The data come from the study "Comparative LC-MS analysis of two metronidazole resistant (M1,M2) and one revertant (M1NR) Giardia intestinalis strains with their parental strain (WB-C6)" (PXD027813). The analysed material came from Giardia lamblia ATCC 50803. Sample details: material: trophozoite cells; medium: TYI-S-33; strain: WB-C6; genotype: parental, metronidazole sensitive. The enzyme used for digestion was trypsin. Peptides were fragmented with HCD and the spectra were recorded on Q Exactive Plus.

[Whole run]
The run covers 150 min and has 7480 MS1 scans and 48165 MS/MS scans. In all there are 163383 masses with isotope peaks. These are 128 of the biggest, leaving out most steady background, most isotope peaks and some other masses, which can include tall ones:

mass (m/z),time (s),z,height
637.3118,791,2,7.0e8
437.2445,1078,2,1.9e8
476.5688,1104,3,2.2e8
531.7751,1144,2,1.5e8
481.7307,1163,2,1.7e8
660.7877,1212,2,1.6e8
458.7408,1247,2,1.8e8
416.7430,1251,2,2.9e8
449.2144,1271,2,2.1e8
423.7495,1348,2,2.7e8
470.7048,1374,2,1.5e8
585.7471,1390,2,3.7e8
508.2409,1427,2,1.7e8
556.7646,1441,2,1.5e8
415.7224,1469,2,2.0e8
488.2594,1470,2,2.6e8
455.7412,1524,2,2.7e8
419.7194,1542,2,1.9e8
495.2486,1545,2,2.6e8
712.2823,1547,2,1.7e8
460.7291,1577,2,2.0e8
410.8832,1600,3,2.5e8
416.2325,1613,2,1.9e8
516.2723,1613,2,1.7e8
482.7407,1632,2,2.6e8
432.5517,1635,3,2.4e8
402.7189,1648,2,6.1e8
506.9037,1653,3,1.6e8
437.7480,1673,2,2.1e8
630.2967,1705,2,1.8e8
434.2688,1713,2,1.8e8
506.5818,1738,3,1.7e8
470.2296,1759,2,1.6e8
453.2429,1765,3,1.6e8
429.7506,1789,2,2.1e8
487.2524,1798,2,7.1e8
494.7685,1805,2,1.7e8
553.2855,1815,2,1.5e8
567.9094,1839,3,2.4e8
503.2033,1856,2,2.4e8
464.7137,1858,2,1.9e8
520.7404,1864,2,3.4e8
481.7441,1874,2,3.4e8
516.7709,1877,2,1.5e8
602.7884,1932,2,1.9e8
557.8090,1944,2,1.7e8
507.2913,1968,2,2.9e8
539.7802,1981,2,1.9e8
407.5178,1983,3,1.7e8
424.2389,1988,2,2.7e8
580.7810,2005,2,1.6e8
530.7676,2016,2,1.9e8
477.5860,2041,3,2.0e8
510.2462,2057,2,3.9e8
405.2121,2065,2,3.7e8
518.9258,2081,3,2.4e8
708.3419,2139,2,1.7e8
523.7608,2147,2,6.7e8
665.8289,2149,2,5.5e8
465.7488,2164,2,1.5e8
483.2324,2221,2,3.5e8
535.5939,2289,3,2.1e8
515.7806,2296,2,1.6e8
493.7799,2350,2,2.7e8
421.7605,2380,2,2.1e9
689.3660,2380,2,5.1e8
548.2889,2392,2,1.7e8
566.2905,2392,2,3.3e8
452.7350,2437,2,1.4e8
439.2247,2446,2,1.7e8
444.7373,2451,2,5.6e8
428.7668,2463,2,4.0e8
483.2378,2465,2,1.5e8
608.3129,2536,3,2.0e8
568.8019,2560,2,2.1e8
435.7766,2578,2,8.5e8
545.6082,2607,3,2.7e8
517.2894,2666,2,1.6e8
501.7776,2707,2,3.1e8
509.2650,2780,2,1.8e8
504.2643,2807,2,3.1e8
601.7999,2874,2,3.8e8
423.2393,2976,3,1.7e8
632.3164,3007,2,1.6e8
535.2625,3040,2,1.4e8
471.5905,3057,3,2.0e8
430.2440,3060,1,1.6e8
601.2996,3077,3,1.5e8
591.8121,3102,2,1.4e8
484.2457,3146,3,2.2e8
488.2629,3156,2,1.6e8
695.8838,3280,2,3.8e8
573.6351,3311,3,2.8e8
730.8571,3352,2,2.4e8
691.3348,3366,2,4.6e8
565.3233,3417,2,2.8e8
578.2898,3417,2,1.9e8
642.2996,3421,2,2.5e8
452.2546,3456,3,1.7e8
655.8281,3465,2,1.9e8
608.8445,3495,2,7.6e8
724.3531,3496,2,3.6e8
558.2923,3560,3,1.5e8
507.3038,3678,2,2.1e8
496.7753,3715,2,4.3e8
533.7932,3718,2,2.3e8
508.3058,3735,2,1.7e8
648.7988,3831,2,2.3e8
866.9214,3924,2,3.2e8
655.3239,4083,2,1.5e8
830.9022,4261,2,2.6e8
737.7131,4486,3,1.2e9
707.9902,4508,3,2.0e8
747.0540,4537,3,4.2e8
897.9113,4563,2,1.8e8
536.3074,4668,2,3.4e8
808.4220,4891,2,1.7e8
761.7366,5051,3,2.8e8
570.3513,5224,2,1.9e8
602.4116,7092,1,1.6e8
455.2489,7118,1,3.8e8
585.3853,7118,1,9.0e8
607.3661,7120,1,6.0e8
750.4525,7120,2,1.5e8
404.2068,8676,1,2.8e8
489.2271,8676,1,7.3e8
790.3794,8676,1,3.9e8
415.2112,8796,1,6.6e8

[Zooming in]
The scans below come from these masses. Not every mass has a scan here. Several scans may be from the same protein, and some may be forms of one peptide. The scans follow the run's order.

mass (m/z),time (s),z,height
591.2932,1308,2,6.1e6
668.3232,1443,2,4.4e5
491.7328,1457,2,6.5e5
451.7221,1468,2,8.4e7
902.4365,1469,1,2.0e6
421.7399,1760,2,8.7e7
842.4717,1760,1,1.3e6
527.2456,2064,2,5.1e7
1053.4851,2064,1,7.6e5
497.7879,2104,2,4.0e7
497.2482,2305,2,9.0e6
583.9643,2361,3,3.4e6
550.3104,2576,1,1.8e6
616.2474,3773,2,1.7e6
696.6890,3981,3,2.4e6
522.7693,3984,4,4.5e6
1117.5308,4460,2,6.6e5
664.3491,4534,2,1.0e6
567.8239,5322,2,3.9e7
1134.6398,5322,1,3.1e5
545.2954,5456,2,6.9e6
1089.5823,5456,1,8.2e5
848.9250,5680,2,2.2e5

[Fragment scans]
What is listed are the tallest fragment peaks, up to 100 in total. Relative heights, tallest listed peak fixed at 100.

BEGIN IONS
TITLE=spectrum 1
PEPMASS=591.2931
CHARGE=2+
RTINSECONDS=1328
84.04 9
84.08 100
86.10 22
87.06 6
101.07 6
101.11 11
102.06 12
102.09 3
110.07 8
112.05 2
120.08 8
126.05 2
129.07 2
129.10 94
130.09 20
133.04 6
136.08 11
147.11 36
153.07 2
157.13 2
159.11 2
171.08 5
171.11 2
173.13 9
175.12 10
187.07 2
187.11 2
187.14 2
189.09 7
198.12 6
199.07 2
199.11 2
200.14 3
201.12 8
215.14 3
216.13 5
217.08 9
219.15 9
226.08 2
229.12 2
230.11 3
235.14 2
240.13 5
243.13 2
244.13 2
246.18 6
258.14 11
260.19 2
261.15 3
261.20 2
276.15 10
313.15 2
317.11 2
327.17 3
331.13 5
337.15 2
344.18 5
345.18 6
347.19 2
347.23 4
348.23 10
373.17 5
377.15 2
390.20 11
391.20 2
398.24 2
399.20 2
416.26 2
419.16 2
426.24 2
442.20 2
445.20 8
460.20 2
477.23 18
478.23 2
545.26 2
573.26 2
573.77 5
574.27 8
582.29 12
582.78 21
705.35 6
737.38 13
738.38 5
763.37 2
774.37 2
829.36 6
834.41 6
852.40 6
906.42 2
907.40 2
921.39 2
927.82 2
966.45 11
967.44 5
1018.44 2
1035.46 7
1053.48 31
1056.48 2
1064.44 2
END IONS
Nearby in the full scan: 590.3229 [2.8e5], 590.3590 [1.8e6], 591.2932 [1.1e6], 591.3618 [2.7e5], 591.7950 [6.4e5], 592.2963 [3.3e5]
Peptide call: KSNDFLSNEK [very strong]
Peak labels: 147.11 y1, 276.15 y2, 390.20 y3, 477.23 y4, 737.38 y6, 852.40 y7, 966.45 y8, 1053.48 y9, 216.13 b2, 445.20 b4, 705.35 b6, 906.42 b8, 1035.46 b9, 129.10 y1-H2O, 130.09 y1-NH3, 258.14 y2-H2O, 373.17 y3-NH3, 460.20 y4-NH3, 834.41 y7-H2O, 198.12 b2-H2O, 199.11 b2-NH3, 313.15 b3-NH3, 344.18 b6-H2O++, 774.37 b7-H2O, 1018.44 b9-NH3, 101.11 a1, 582.29 precursor-H2O++, 582.78 precursor-NH3++, 317.11 int(SND), 331.13 int(SNE), 377.15 int(NDF), 84.04 E-H2O immonium, 84.08 K-NH3 immonium, 86.10 L/I immonium, 87.06 N immonium, 102.06 E immonium, 120.08 F immonium

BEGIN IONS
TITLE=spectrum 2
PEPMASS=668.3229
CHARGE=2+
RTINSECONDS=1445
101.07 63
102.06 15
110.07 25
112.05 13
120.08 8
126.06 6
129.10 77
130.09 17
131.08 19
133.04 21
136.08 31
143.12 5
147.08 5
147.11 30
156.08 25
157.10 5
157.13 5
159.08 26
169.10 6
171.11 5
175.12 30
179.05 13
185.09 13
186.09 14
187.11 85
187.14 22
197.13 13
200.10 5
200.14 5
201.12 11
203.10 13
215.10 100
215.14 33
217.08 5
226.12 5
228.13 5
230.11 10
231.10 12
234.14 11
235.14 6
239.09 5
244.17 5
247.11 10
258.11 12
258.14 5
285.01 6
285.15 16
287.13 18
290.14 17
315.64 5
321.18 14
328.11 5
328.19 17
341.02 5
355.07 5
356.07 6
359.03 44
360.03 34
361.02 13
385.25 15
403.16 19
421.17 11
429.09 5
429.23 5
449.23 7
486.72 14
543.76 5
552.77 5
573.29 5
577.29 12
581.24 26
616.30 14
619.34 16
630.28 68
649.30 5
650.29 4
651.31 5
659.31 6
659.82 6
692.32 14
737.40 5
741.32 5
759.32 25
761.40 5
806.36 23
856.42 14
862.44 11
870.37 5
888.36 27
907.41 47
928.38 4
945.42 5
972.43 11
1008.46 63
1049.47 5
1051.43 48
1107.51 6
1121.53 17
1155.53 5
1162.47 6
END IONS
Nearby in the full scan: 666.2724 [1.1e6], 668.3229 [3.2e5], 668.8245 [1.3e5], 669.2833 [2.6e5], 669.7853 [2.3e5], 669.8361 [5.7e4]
Peptide call: DVLTTNDQQSSK [very strong]
Peak labels: 147.11 y1, 234.14 y2, 321.18 y3, 449.23 y4, 577.29 y5, 692.32 y6, 806.36 y7, 907.41 y8, 1008.46 y9, 1121.53 y10, 215.10 b2, 328.19 b3, 429.23 b4, 129.10 y1-H2O, 130.09 y1-NH3, 187.11 a2, 659.31 precursor-H2O++, 659.82 precursor-NH3++, 101.07 Q immonium
Another precursor seems to contribute: SAQYEEPQDDR/2 at m/z 669.28, with 159.08 b2, 175.12 y1, 287.13 b3, 290.14 y2, 630.28 y5, 759.32 y6, 888.36 y7, 1051.43 y8

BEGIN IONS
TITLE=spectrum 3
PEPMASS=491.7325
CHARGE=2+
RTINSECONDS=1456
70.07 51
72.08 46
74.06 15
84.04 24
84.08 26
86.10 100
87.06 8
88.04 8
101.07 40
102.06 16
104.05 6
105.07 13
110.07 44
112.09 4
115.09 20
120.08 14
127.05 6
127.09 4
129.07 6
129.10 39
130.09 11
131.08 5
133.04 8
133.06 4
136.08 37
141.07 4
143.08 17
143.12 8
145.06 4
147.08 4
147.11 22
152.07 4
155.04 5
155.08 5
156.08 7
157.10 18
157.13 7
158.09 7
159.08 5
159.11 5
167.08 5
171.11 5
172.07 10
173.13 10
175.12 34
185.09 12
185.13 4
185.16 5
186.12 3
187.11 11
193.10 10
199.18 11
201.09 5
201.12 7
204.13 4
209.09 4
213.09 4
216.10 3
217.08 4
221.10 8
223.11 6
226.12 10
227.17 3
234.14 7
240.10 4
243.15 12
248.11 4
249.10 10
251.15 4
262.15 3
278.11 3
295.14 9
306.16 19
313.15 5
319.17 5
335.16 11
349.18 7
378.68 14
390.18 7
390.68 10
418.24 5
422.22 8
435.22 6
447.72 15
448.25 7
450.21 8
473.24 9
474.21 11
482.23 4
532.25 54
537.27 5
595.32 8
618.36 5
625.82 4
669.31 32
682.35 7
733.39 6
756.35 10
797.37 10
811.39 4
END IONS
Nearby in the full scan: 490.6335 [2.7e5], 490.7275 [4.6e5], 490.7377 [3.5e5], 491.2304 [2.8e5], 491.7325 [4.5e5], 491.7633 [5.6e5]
Peptide call: GNESFVSSR [strong]
Peak labels: 175.12 y1, 262.15 y2, 349.18 y3, 448.25 y4, 595.32 y5, 682.35 y6, 811.39 y7, 172.07 b2, 158.09 y1-NH3, 155.04 b2-NH3, 72.08 V immonium, 84.04 E-H2O immonium, 87.06 N immonium, 102.06 E immonium, 112.09 R-NH3 immonium, 120.08 F immonium

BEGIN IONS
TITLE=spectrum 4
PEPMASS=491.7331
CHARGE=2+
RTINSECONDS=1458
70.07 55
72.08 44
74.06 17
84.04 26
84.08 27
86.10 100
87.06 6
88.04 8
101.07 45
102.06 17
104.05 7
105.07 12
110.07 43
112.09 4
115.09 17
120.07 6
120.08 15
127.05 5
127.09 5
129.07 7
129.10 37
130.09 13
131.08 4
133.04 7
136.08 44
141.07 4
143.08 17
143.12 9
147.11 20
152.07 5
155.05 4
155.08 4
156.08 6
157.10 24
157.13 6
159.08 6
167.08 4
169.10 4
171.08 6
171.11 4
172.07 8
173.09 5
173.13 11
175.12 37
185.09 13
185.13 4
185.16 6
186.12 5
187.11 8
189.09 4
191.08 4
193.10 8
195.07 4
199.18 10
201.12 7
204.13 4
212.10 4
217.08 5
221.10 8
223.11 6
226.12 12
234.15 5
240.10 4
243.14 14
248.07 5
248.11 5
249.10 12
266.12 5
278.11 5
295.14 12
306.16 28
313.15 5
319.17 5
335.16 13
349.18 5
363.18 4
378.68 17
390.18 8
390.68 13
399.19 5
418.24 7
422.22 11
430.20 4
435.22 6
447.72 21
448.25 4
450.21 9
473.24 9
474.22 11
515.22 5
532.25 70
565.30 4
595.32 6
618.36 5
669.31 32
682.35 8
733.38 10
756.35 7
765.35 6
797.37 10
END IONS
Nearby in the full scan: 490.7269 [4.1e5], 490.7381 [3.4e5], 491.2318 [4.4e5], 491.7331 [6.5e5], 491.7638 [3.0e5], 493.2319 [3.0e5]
Same precursor as scan 3 and at about the same time. Recurring here: scan 3's b2, y1, y3, y4, y5 and y6.
Peptide call: GNESFVSSR [strong]
Peak labels: 175.12 y1, 349.18 y3, 448.25 y4, 595.32 y5, 682.35 y6, 172.07 b2, 155.05 b2-NH3, 72.08 V immonium, 84.04 E-H2O immonium, 87.06 N immonium, 102.06 E immonium, 112.09 R-NH3 immonium, 120.08 F immonium

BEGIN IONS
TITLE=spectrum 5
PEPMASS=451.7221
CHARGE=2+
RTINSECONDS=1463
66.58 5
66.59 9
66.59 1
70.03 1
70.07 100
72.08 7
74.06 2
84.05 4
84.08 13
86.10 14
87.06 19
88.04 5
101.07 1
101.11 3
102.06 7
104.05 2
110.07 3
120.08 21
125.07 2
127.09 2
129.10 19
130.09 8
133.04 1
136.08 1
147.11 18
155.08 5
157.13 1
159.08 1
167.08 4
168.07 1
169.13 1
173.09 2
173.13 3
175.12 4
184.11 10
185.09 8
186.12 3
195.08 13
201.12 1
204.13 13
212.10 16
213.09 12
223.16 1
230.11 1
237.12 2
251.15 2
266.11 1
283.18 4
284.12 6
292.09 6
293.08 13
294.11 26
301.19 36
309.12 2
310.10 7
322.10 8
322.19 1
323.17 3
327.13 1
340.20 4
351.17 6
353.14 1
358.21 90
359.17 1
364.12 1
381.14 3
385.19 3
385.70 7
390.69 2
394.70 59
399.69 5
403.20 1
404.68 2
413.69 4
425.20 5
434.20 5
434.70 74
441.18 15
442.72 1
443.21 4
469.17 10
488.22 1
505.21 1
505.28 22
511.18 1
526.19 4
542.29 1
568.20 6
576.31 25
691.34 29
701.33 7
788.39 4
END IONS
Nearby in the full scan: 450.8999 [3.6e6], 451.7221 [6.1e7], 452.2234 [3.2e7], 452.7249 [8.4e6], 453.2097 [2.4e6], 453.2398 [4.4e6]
Peptide call: NPDAFGPGK [very strong]
Peak labels: 147.11 y1, 204.13 y2, 301.19 y3, 358.21 y4, 505.28 y5, 576.31 y6, 691.34 y7, 788.39 y8, 394.70 y8++, 212.10 b2, 327.13 b3, 129.10 y1-H2O, 130.09 y1-NH3, 186.12 y2-H2O, 283.18 y3-H2O, 340.20 y4-H2O, 385.70 y8-H2O++, 195.08 b2-NH3, 309.12 b3-H2O, 310.10 b3-NH3, 381.14 b4-NH3, 87.06 a1, 184.11 a2, 442.72 precursor-H2O++, 443.21 precursor-NH3++, 127.09 int(GP-CO), 155.08 int(GP), 185.09 int(PD-CO), 213.09 int(PD), 284.12 int(PDA), 359.17 int(FGPG), 488.22 int(PDAFG), 70.07 P immonium, 84.08 K-NH3 immonium, 88.04 D immonium, 101.11 K immonium, 120.08 F immonium

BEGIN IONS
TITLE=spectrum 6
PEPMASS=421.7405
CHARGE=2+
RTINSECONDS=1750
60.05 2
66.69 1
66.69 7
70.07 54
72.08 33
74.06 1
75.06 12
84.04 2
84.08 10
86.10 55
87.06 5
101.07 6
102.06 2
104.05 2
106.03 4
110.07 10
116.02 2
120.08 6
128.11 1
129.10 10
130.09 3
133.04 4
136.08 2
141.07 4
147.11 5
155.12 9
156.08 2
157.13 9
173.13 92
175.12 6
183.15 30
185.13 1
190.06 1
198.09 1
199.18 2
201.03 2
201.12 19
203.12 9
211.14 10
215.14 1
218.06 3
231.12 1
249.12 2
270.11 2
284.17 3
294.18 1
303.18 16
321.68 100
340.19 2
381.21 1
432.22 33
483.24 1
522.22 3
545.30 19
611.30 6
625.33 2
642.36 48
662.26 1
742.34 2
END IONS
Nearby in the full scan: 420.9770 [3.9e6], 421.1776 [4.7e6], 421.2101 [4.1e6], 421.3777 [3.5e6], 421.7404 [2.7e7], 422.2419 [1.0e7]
Peptide call: SLPIEQR [very strong]
Peak labels: 175.12 y1, 303.18 y2, 432.22 y3, 545.30 y4, 642.36 y5, 321.68 y5++, 201.12 b2, 625.33 y5-NH3, 60.05 a1, 173.13 a2, 183.15 int(LP-CO), 211.14 int(LP), 340.19 int(PIE), 70.07 P immonium, 84.04 E-H2O immonium, 86.10 L/I immonium, 101.07 Q immonium, 102.06 E immonium

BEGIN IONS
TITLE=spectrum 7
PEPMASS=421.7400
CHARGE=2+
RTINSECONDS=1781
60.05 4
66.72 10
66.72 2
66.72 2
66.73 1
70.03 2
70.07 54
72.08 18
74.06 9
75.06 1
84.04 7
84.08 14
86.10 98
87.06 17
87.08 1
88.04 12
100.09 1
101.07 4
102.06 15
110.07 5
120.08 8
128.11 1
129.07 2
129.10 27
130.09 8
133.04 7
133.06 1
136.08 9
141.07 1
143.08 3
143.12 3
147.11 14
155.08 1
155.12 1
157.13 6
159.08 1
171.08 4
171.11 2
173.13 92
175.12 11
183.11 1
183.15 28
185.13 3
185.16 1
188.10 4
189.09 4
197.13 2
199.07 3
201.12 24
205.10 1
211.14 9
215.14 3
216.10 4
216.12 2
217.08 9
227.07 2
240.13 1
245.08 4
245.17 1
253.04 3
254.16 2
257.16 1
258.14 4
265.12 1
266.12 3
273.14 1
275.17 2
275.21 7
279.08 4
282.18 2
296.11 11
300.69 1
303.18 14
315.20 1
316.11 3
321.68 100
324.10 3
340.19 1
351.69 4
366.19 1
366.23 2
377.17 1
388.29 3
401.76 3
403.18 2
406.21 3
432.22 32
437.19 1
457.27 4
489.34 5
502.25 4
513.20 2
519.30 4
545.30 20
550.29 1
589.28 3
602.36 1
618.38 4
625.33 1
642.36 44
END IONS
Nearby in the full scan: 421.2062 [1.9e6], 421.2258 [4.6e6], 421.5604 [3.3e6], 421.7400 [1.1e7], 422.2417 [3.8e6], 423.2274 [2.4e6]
The same precursor as scan 6. The peaks in common include scan 6's b2, y1, y2, y3, y4, y5 and y5++.
Peptide call: SLPIEQR [very strong]
Peak labels: 175.12 y1, 303.18 y2, 432.22 y3, 545.30 y4, 642.36 y5, 321.68 y5++, 201.12 b2, 625.33 y5-NH3, 183.11 b2-H2O, 60.05 a1, 173.13 a2, 183.15 int(LP-CO), 211.14 int(LP), 340.19 int(PIE), 70.07 P immonium, 84.04 E-H2O immonium, 86.10 L/I immonium, 101.07 Q immonium, 102.06 E immonium

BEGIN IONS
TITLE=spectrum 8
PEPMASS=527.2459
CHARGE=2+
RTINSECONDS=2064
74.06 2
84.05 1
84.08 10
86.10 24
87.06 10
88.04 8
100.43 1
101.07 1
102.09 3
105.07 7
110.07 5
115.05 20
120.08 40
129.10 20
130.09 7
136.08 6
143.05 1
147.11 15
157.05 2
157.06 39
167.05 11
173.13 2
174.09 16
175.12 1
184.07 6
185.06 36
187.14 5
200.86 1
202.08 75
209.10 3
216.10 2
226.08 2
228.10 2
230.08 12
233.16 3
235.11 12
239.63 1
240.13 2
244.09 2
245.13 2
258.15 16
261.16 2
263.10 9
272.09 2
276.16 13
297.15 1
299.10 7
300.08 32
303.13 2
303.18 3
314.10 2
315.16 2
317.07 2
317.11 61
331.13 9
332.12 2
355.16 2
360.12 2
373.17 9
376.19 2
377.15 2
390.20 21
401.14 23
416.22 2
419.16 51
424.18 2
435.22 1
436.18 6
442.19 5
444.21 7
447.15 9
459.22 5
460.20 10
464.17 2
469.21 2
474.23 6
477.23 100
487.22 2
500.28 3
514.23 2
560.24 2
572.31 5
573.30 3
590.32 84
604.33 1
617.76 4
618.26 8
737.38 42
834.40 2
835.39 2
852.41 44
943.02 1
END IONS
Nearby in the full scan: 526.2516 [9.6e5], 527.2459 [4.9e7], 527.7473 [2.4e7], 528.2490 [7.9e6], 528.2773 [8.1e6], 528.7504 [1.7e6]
Relative to scan 1, the neutral mass is about 128.09 Da lighter. Shared peaks include scan 1's y1, y2, y3, y4, y6 and y7. Shifted by that mass: scan 1's b4 to 317.11 (b3 here).
Peptide call: SNDFLSNEK [very strong]
Peak labels: 147.11 y1, 276.16 y2, 390.20 y3, 477.23 y4, 590.32 y5, 737.38 y6, 852.41 y7, 202.08 b2, 317.11 b3, 464.17 b4, 129.10 y1-H2O, 130.09 y1-NH3, 258.15 y2-H2O, 373.17 y3-NH3, 459.22 y4-H2O, 460.20 y4-NH3, 572.31 y5-H2O, 834.40 y7-H2O, 835.39 y7-NH3, 184.07 b2-H2O, 185.06 b2-NH3, 299.10 b3-H2O, 300.08 b3-NH3, 447.15 b4-NH3, 174.09 a2, 436.18 a4, 216.10 int(NE-CO), 226.08 int(NE-H2O), 230.08 int(ND), 233.16 int(FL-CO), 235.11 int(DF-CO), 244.09 int(NE), 261.16 int(FL), 263.10 int(DF), 297.15 int(LSN-H2O), 315.16 int(LSN), 331.13 int(SNE), 376.19 int(DFL), 377.15 int(NDF), 444.21 int(LSNE), 84.05 E-H2O immonium, 84.08 K-NH3 immonium, 86.10 L/I immonium, 87.06 N immonium, 88.04 D immonium, 120.08 F immonium

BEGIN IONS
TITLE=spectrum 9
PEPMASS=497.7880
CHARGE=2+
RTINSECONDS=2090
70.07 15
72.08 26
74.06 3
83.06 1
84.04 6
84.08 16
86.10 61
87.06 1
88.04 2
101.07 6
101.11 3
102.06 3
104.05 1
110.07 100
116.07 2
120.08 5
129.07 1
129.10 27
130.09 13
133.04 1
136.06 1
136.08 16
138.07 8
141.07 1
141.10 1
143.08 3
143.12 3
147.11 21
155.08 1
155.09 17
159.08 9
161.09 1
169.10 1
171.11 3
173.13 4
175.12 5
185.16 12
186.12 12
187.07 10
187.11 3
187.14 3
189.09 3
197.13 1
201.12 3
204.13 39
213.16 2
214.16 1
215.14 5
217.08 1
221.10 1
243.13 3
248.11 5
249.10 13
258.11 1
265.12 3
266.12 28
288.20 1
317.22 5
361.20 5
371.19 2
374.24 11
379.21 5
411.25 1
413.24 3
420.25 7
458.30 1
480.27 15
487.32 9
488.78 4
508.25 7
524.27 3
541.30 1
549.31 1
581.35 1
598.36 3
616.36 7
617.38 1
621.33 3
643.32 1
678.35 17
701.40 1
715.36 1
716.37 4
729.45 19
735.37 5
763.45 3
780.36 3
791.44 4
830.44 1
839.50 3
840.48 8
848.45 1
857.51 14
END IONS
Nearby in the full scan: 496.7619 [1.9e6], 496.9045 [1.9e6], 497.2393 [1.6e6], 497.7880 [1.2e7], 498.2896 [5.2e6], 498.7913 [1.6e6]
Peptide call: HQIELGLGK [very strong]
Peak labels: 147.11 y1, 204.13 y2, 317.22 y3, 374.24 y4, 487.32 y5, 616.36 y6, 729.45 y7, 857.51 y8, 266.12 b2, 379.21 b3, 508.25 b4, 621.33 b5, 678.35 b6, 791.44 b7, 848.45 b8, 129.10 y1-H2O, 130.09 y1-NH3, 186.12 y2-H2O, 187.11 y2-NH3, 598.36 y6-H2O, 839.50 y8-H2O, 840.48 y8-NH3, 420.25 y8-H2O++, 248.11 b2-H2O, 249.10 b2-NH3, 361.20 b3-H2O, 830.44 b8-H2O, 763.45 a7, 488.78 precursor-H2O++, 143.12 int(LG-CO), 171.11 int(LG), 215.14 int(IE-CO), 243.13 int(IE), 371.19 int(QIE), 413.24 int(IELG), 84.04 E-H2O immonium, 84.08 K-NH3 immonium, 86.10 L/I immonium, 101.07 Q immonium, 101.11 K immonium, 102.06 E immonium, 110.07 H immonium

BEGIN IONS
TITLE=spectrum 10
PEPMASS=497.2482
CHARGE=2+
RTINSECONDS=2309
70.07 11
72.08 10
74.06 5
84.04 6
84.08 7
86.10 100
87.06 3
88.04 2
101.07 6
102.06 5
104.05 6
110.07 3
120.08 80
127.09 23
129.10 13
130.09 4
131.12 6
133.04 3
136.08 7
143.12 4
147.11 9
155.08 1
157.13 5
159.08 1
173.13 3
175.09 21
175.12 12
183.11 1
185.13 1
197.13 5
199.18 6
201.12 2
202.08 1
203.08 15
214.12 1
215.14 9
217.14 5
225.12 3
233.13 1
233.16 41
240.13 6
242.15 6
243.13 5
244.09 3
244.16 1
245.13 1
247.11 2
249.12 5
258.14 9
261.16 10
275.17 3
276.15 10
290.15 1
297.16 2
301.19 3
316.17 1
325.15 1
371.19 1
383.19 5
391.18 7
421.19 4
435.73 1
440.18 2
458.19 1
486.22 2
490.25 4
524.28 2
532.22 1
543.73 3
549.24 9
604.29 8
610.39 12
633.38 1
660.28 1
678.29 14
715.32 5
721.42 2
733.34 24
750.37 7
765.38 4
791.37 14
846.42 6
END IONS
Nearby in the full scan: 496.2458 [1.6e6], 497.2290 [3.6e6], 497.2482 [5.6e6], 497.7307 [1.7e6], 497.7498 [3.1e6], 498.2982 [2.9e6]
Peptide call: FLENVDEK [very strong]
Peak labels: 147.11 y1, 276.15 y2, 391.18 y3, 490.25 y4, 604.29 y5, 733.34 y6, 846.42 y7, 261.16 b2, 129.10 y1-H2O, 130.09 y1-NH3, 258.14 y2-H2O, 715.32 y6-H2O, 233.16 a2, 214.12 int(NV), 215.14 int(LE-CO), 225.12 int(LE-H2O), 243.13 int(LE), 244.09 int(EN), 458.19 int(ENVD), 72.08 V immonium, 84.04 E-H2O immonium, 84.08 K-NH3 immonium, 86.10 L/I immonium, 87.06 N immonium, 88.04 D immonium, 102.06 E immonium, 120.08 F immonium
Another precursor seems to contribute: AMLEQMDR/2 at m/z 497.23, with 175.12 y1, 203.08 b2, 290.15 y2, 316.17 b3, 421.19 y3, 549.24 y4, 678.29 y5, 791.37 y6

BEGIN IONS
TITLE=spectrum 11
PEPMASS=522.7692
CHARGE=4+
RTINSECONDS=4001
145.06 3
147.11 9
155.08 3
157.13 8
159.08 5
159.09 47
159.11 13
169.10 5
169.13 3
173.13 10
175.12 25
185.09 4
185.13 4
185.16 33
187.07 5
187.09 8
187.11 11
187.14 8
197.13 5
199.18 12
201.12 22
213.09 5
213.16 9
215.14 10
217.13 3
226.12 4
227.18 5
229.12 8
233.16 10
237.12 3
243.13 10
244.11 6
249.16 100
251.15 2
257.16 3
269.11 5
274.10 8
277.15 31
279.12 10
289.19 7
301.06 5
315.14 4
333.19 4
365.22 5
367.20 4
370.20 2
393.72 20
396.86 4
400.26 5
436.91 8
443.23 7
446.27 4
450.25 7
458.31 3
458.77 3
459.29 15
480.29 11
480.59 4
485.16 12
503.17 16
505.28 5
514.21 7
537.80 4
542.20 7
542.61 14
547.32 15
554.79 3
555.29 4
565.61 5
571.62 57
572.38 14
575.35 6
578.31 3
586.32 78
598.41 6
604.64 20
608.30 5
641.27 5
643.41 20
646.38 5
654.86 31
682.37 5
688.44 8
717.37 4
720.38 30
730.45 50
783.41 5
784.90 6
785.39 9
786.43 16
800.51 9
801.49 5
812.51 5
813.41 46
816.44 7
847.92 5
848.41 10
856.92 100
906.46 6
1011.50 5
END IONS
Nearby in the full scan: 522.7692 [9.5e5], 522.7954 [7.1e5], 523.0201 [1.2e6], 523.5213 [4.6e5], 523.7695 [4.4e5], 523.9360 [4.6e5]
Peptide call: YLVSGEMHPDRDLTSIVR [very strong]
Peak labels: 175.12 y1, 575.35 y5, 688.44 y6, 480.29 y8++, 537.80 y9++, 586.32 y10++, 654.86 y11++, 436.91 y11+++, 720.38 y12++, 480.59 y12+++, 784.90 y13++, 813.41 y14++, 542.61 y14+++, 856.92 y15++, 571.62 y15+++, 906.46 y16++, 604.64 y16+++, 277.15 b2, 257.16 y2-NH3, 786.43 y7-NH3, 393.72 y7-NH3++, 847.92 y15-H2O++, 848.41 y15-NH3++, 249.16 a2, 145.06 int(SG), 159.08 int(GE-CO), 159.11 int(VS-CO), 169.10 int(VS-H2O), 173.13 int(SI-CO), 185.09 int(PD-CO), 185.16 int(LV-CO), 187.07 int(GE), 187.11 int(VS), 187.14 int(LT-CO), 197.13 int(LT-H2O), 201.12 int(SI), 213.09 int(PD), 213.16 int(LV), 215.14 int(LT), 229.12 int(DL), 269.11 int(MH), 785.39 y13++ isotope

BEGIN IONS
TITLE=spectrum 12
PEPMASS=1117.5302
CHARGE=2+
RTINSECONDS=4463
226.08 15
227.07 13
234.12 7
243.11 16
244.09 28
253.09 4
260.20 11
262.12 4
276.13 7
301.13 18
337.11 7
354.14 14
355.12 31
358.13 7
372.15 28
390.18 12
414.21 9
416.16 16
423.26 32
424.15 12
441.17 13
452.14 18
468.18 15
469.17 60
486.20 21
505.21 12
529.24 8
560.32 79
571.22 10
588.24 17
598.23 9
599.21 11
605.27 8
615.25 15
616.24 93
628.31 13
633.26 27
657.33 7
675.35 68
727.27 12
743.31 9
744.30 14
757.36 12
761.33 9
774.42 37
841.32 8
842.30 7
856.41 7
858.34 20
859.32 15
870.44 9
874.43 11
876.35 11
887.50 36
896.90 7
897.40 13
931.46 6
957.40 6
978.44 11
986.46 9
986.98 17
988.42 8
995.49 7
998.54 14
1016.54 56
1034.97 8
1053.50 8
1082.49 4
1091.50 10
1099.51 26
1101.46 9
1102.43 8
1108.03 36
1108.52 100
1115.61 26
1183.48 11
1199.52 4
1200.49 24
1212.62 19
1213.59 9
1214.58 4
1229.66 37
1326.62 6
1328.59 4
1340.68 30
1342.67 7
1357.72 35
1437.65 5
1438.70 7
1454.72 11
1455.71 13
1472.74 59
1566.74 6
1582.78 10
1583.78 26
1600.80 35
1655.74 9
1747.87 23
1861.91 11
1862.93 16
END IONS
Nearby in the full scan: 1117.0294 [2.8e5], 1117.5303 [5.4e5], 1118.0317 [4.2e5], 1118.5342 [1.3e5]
Peptide call: QDQNFQDQNVELVDHYIK selected as M+1 [very strong]
Peak labels: 260.20 y2, 423.26 y3, 560.32 y4, 675.35 y5, 774.42 y6, 887.50 y7, 1016.54 y8, 1115.61 y9, 1229.66 y10, 1357.72 y11, 1472.74 y12, 1600.80 y13, 1747.87 y14, 874.43 y14++, 1861.91 y15, 931.46 y15++, 995.49 y16++, 244.09 b2, 372.15 b3, 486.20 b4, 633.26 b5, 761.33 b6, 876.35 b7, 657.33 y5-H2O, 998.54 y8-H2O, 1212.62 y10-NH3, 1340.68 y11-NH3, 1454.72 y12-H2O, 1455.71 y12-NH3, 1582.78 y13-H2O, 1583.78 y13-NH3, 986.98 y16-NH3++, 226.08 b2-H2O, 227.07 b2-NH3, 354.14 b3-H2O, 355.12 b3-NH3, 468.18 b4-H2O, 469.17 b4-NH3, 615.25 b5-H2O, 616.24 b5-NH3, 743.31 b6-H2O, 744.30 b6-NH3, 858.34 b7-H2O, 859.32 b7-NH3, 1199.52 b10-H2O, 1200.49 b10-NH3, 1655.74 b14-H2O, 896.90 b15-H2O++, 897.40 b15-NH3++, 1034.97 b17-H2O++, 605.27 a5, 1108.03 precursor-H2O++, 1108.52 precursor-NH3++, 234.12 int(NF-CO), 243.11 int(QN), 253.09 int(DH), 262.12 int(NF), 276.13 int(FQ), 301.13 int(HY), 358.13 int(DQN), 390.18 int(QNF), 414.21 int(HYI), 416.16 int(DHY), 505.21 int(DQNF), 529.24 int(DHYI), 1862.93 y15 isotope

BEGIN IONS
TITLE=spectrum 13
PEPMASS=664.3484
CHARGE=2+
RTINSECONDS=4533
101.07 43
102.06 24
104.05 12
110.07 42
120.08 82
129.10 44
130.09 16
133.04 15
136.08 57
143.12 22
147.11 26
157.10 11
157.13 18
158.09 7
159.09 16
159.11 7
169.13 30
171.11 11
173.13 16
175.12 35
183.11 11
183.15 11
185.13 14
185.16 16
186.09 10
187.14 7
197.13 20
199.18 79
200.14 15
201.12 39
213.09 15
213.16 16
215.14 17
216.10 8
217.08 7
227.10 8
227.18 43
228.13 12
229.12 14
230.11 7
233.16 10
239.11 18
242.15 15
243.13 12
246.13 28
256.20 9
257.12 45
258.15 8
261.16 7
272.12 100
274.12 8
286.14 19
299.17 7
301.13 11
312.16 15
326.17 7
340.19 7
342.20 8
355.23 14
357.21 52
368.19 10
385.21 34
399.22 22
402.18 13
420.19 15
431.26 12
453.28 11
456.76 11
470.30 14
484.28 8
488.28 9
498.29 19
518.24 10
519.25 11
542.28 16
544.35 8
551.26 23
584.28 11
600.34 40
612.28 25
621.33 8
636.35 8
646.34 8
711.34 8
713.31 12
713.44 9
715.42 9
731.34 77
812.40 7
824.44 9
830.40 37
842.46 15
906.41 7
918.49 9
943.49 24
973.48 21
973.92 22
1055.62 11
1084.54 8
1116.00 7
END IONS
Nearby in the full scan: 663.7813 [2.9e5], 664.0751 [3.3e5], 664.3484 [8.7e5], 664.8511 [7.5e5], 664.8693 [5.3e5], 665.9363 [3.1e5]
Peptide call: VGDIIVPDVYHT [very strong]
Peak labels: 257.12 y2, 420.19 y3, 731.34 y6, 830.40 y7, 943.49 y8, 157.10 b2, 272.12 b3, 385.21 b4, 498.29 b5, 102.06 y1-H2O, 239.11 y2-H2O, 402.18 y3-H2O, 812.40 y7-H2O, 129.10 a2, 357.21 a4, 470.30 a5, 286.14 int(GDI), 312.16 int(VPD), 342.20 int(DII), 399.22 int(GDII), 612.28 int(PDVYH), 110.07 H immonium, 136.08 Y immonium

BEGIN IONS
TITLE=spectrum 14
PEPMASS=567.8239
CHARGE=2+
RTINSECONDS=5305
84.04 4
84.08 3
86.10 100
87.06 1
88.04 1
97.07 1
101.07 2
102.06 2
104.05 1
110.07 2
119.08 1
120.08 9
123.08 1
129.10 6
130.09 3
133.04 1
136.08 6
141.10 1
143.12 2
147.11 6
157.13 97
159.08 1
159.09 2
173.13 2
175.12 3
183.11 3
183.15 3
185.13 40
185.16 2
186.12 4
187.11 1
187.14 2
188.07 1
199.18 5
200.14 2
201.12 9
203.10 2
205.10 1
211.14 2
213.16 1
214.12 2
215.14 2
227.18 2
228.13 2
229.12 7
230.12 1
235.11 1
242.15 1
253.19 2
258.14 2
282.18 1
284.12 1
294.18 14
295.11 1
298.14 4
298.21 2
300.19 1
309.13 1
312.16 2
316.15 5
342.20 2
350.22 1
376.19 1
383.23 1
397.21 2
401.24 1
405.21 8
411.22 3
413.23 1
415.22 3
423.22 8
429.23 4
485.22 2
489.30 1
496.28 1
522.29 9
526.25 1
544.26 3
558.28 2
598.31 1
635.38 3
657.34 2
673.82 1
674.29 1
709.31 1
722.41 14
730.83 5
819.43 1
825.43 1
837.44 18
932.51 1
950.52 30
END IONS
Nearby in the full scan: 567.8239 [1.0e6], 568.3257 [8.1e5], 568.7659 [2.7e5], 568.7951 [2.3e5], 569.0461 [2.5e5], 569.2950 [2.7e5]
Peptide call: AILDSLVEFK [very strong]
Peak labels: 147.11 y1, 294.18 y2, 423.22 y3, 522.29 y4, 635.38 y5, 722.41 y6, 837.44 y7, 950.52 y8, 185.13 b2, 298.21 b3, 129.10 y1-H2O, 130.09 y1-NH3, 405.21 y3-H2O, 819.43 y7-H2O, 932.51 y8-H2O, 157.13 a2, 173.13 int(SL-CO), 183.11 int(SL-H2O), 185.16 int(LV-CO), 199.18 int(IL-CO), 201.12 int(SL), 213.16 int(LV), 227.18 int(IL), 229.12 int(LD), 282.18 int(SLV-H2O), 298.14 int(LDS-H2O), 300.19 int(SLV), 316.15 int(LDS), 342.20 int(ILD), 376.19 int(VEF), 415.22 int(DSLV), 429.23 int(ILDS), 84.04 E-H2O immonium, 84.08 K-NH3 immonium, 86.10 L/I immonium, 88.04 D immonium, 102.06 E immonium, 120.08 F immonium

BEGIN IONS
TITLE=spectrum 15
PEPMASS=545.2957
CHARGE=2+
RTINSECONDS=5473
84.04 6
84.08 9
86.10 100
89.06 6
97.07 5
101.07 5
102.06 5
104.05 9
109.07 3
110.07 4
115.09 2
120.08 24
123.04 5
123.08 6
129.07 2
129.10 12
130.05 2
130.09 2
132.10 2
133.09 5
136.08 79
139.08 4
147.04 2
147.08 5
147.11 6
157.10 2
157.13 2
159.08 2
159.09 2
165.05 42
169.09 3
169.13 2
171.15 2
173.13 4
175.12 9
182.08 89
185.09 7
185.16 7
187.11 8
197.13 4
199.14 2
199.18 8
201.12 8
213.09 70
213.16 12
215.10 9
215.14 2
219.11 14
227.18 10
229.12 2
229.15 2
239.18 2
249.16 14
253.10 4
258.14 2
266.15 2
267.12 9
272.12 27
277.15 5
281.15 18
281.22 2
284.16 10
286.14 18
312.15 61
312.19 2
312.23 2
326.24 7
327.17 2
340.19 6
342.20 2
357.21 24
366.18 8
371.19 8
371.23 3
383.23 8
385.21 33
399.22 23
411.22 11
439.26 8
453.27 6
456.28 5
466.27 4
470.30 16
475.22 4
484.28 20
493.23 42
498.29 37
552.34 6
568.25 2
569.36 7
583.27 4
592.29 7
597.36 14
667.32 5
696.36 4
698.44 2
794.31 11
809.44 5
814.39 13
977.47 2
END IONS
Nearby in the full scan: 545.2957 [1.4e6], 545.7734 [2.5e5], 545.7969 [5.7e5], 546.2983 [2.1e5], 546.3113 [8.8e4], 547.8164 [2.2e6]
Relative to scan 13, the neutral mass is about 238.11 Da lighter. Shared peaks include scan 13's b2, b3, b4 and b5. Shifted by that mass: that scan's y3 to 182.08 (y1 here), y6 to 493.23 (y4 here), y7 to 592.29 (y5 here).
Peptide call: VGDIIVPDVY [very strong]
Peak labels: 182.08 y1, 281.15 y2, 493.23 y4, 592.29 y5, 157.10 b2, 272.12 b3, 385.21 b4, 498.29 b5, 597.36 b6, 809.44 b8, 475.22 y4-H2O, 129.10 a2, 357.21 a4, 470.30 a5, 569.36 a6, 286.14 int(GDI), 312.15 int(VPD), 326.24 int(IIV), 342.20 int(DII), 399.22 int(GDII), 411.22 int(VPDV), 86.10 L/I immonium, 136.08 Y immonium

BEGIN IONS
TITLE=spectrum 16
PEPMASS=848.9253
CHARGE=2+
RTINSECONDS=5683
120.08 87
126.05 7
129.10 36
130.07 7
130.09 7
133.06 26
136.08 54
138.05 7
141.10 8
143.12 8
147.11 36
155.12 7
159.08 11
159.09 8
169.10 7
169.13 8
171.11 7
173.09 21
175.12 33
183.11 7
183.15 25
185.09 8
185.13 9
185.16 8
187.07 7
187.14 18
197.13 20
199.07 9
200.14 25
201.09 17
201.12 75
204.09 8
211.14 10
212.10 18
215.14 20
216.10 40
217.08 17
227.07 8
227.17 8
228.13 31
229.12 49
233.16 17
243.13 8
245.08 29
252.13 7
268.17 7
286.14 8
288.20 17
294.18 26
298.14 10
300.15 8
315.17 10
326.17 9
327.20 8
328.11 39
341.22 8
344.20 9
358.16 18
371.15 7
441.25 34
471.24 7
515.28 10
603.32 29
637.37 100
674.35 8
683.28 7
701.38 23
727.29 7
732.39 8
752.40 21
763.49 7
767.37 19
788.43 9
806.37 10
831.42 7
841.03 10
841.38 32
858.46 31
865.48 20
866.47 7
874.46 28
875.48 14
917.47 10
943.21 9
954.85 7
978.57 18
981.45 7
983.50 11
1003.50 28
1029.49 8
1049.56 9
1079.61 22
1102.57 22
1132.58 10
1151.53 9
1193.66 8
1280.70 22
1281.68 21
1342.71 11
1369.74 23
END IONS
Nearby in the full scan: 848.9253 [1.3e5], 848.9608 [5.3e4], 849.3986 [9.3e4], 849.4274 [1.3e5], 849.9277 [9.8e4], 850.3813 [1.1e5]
Peptide call: EDTASNTLLDPVFFK [very strong]
Peak labels: 147.11 y1, 294.18 y2, 441.25 y3, 637.37 y5, 752.40 y6, 865.48 y7, 978.57 y8, 1079.61 y9, 1193.66 y10, 1280.70 y11, 245.08 b2, 129.10 y1-H2O, 130.09 y1-NH3, 227.07 b2-H2O, 328.11 b3-H2O, 217.08 a2, 326.17 int(LDP), 344.20 int(PVF), 120.08 F immonium

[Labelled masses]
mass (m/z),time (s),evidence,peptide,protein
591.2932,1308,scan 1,KSNDFLSNEK,Uridine phosphorylase 1 (E2RU95)
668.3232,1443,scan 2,DVLTTNDQQSSK,Uncharacterized protein (A8BBR4)
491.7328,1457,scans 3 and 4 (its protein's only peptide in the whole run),GNESFVSSR,Topoisomerase I-related protein (A8BLC1) (rests on one peptide)
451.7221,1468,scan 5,NPDAFGPGK,Uridine phosphorylase 1 (E2RU95)
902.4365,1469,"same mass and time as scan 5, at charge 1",NPDAFGPGK,Uridine phosphorylase 1 (E2RU95)
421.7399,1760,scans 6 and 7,SLPIEQR,Uridine phosphorylase 1 (E2RU95)
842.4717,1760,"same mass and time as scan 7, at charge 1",SLPIEQR,Uridine phosphorylase 1 (E2RU95)
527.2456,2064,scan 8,SNDFLSNEK,Uridine phosphorylase 1 (E2RU95)
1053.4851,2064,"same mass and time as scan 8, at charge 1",SNDFLSNEK,Uridine phosphorylase 1 (E2RU95)
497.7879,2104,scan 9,HQIELGLGK,Uridine phosphorylase 1 (E2RU95)
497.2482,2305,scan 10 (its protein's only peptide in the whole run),FLENVDEK,adenosylhomocysteine nucleosidase (A8B509) (rests on one peptide)
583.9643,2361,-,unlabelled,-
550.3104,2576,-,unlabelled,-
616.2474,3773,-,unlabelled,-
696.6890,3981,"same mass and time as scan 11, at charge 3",YLVSGEMHPDRDLTSIVR,Uridine phosphorylase 1 (E2RU95)
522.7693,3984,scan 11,YLVSGEMHPDRDLTSIVR,Uridine phosphorylase 1 (E2RU95)
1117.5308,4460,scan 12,QDQNFQDQNVELVDHYIK selected as M+1,Uridine phosphorylase 1 (E2RU95)
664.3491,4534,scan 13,VGDIIVPDVYHT,Uridine phosphorylase 1 (E2RU95)
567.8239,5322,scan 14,AILDSLVEFK,Uridine phosphorylase 1 (E2RU95)
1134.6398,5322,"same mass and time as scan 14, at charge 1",AILDSLVEFK,Uridine phosphorylase 1 (E2RU95)
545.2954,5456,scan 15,VGDIIVPDVY,Uridine phosphorylase 1 (E2RU95)
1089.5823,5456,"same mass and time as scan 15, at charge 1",VGDIIVPDVY,Uridine phosphorylase 1 (E2RU95)
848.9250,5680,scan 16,EDTASNTLLDPVFFK,Uncharacterized protein (A8BBR4)

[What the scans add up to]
- Scans 1, 5, 6, 7, 8, 9, 11, 12, 13, 14 and 15: 10 peptides of Uridine phosphorylase 1 (GL50803_009779, E2RU95). These scans cover residues 114-125, 129-162, 190-207, 250-259 and 261-279 of its 310 residues.
- Scans 2 and 16: 2 peptides of Uncharacterized protein (GL50803_009283, A8BBR4). These scans cover residues 1110-1136 of its 2413 residues.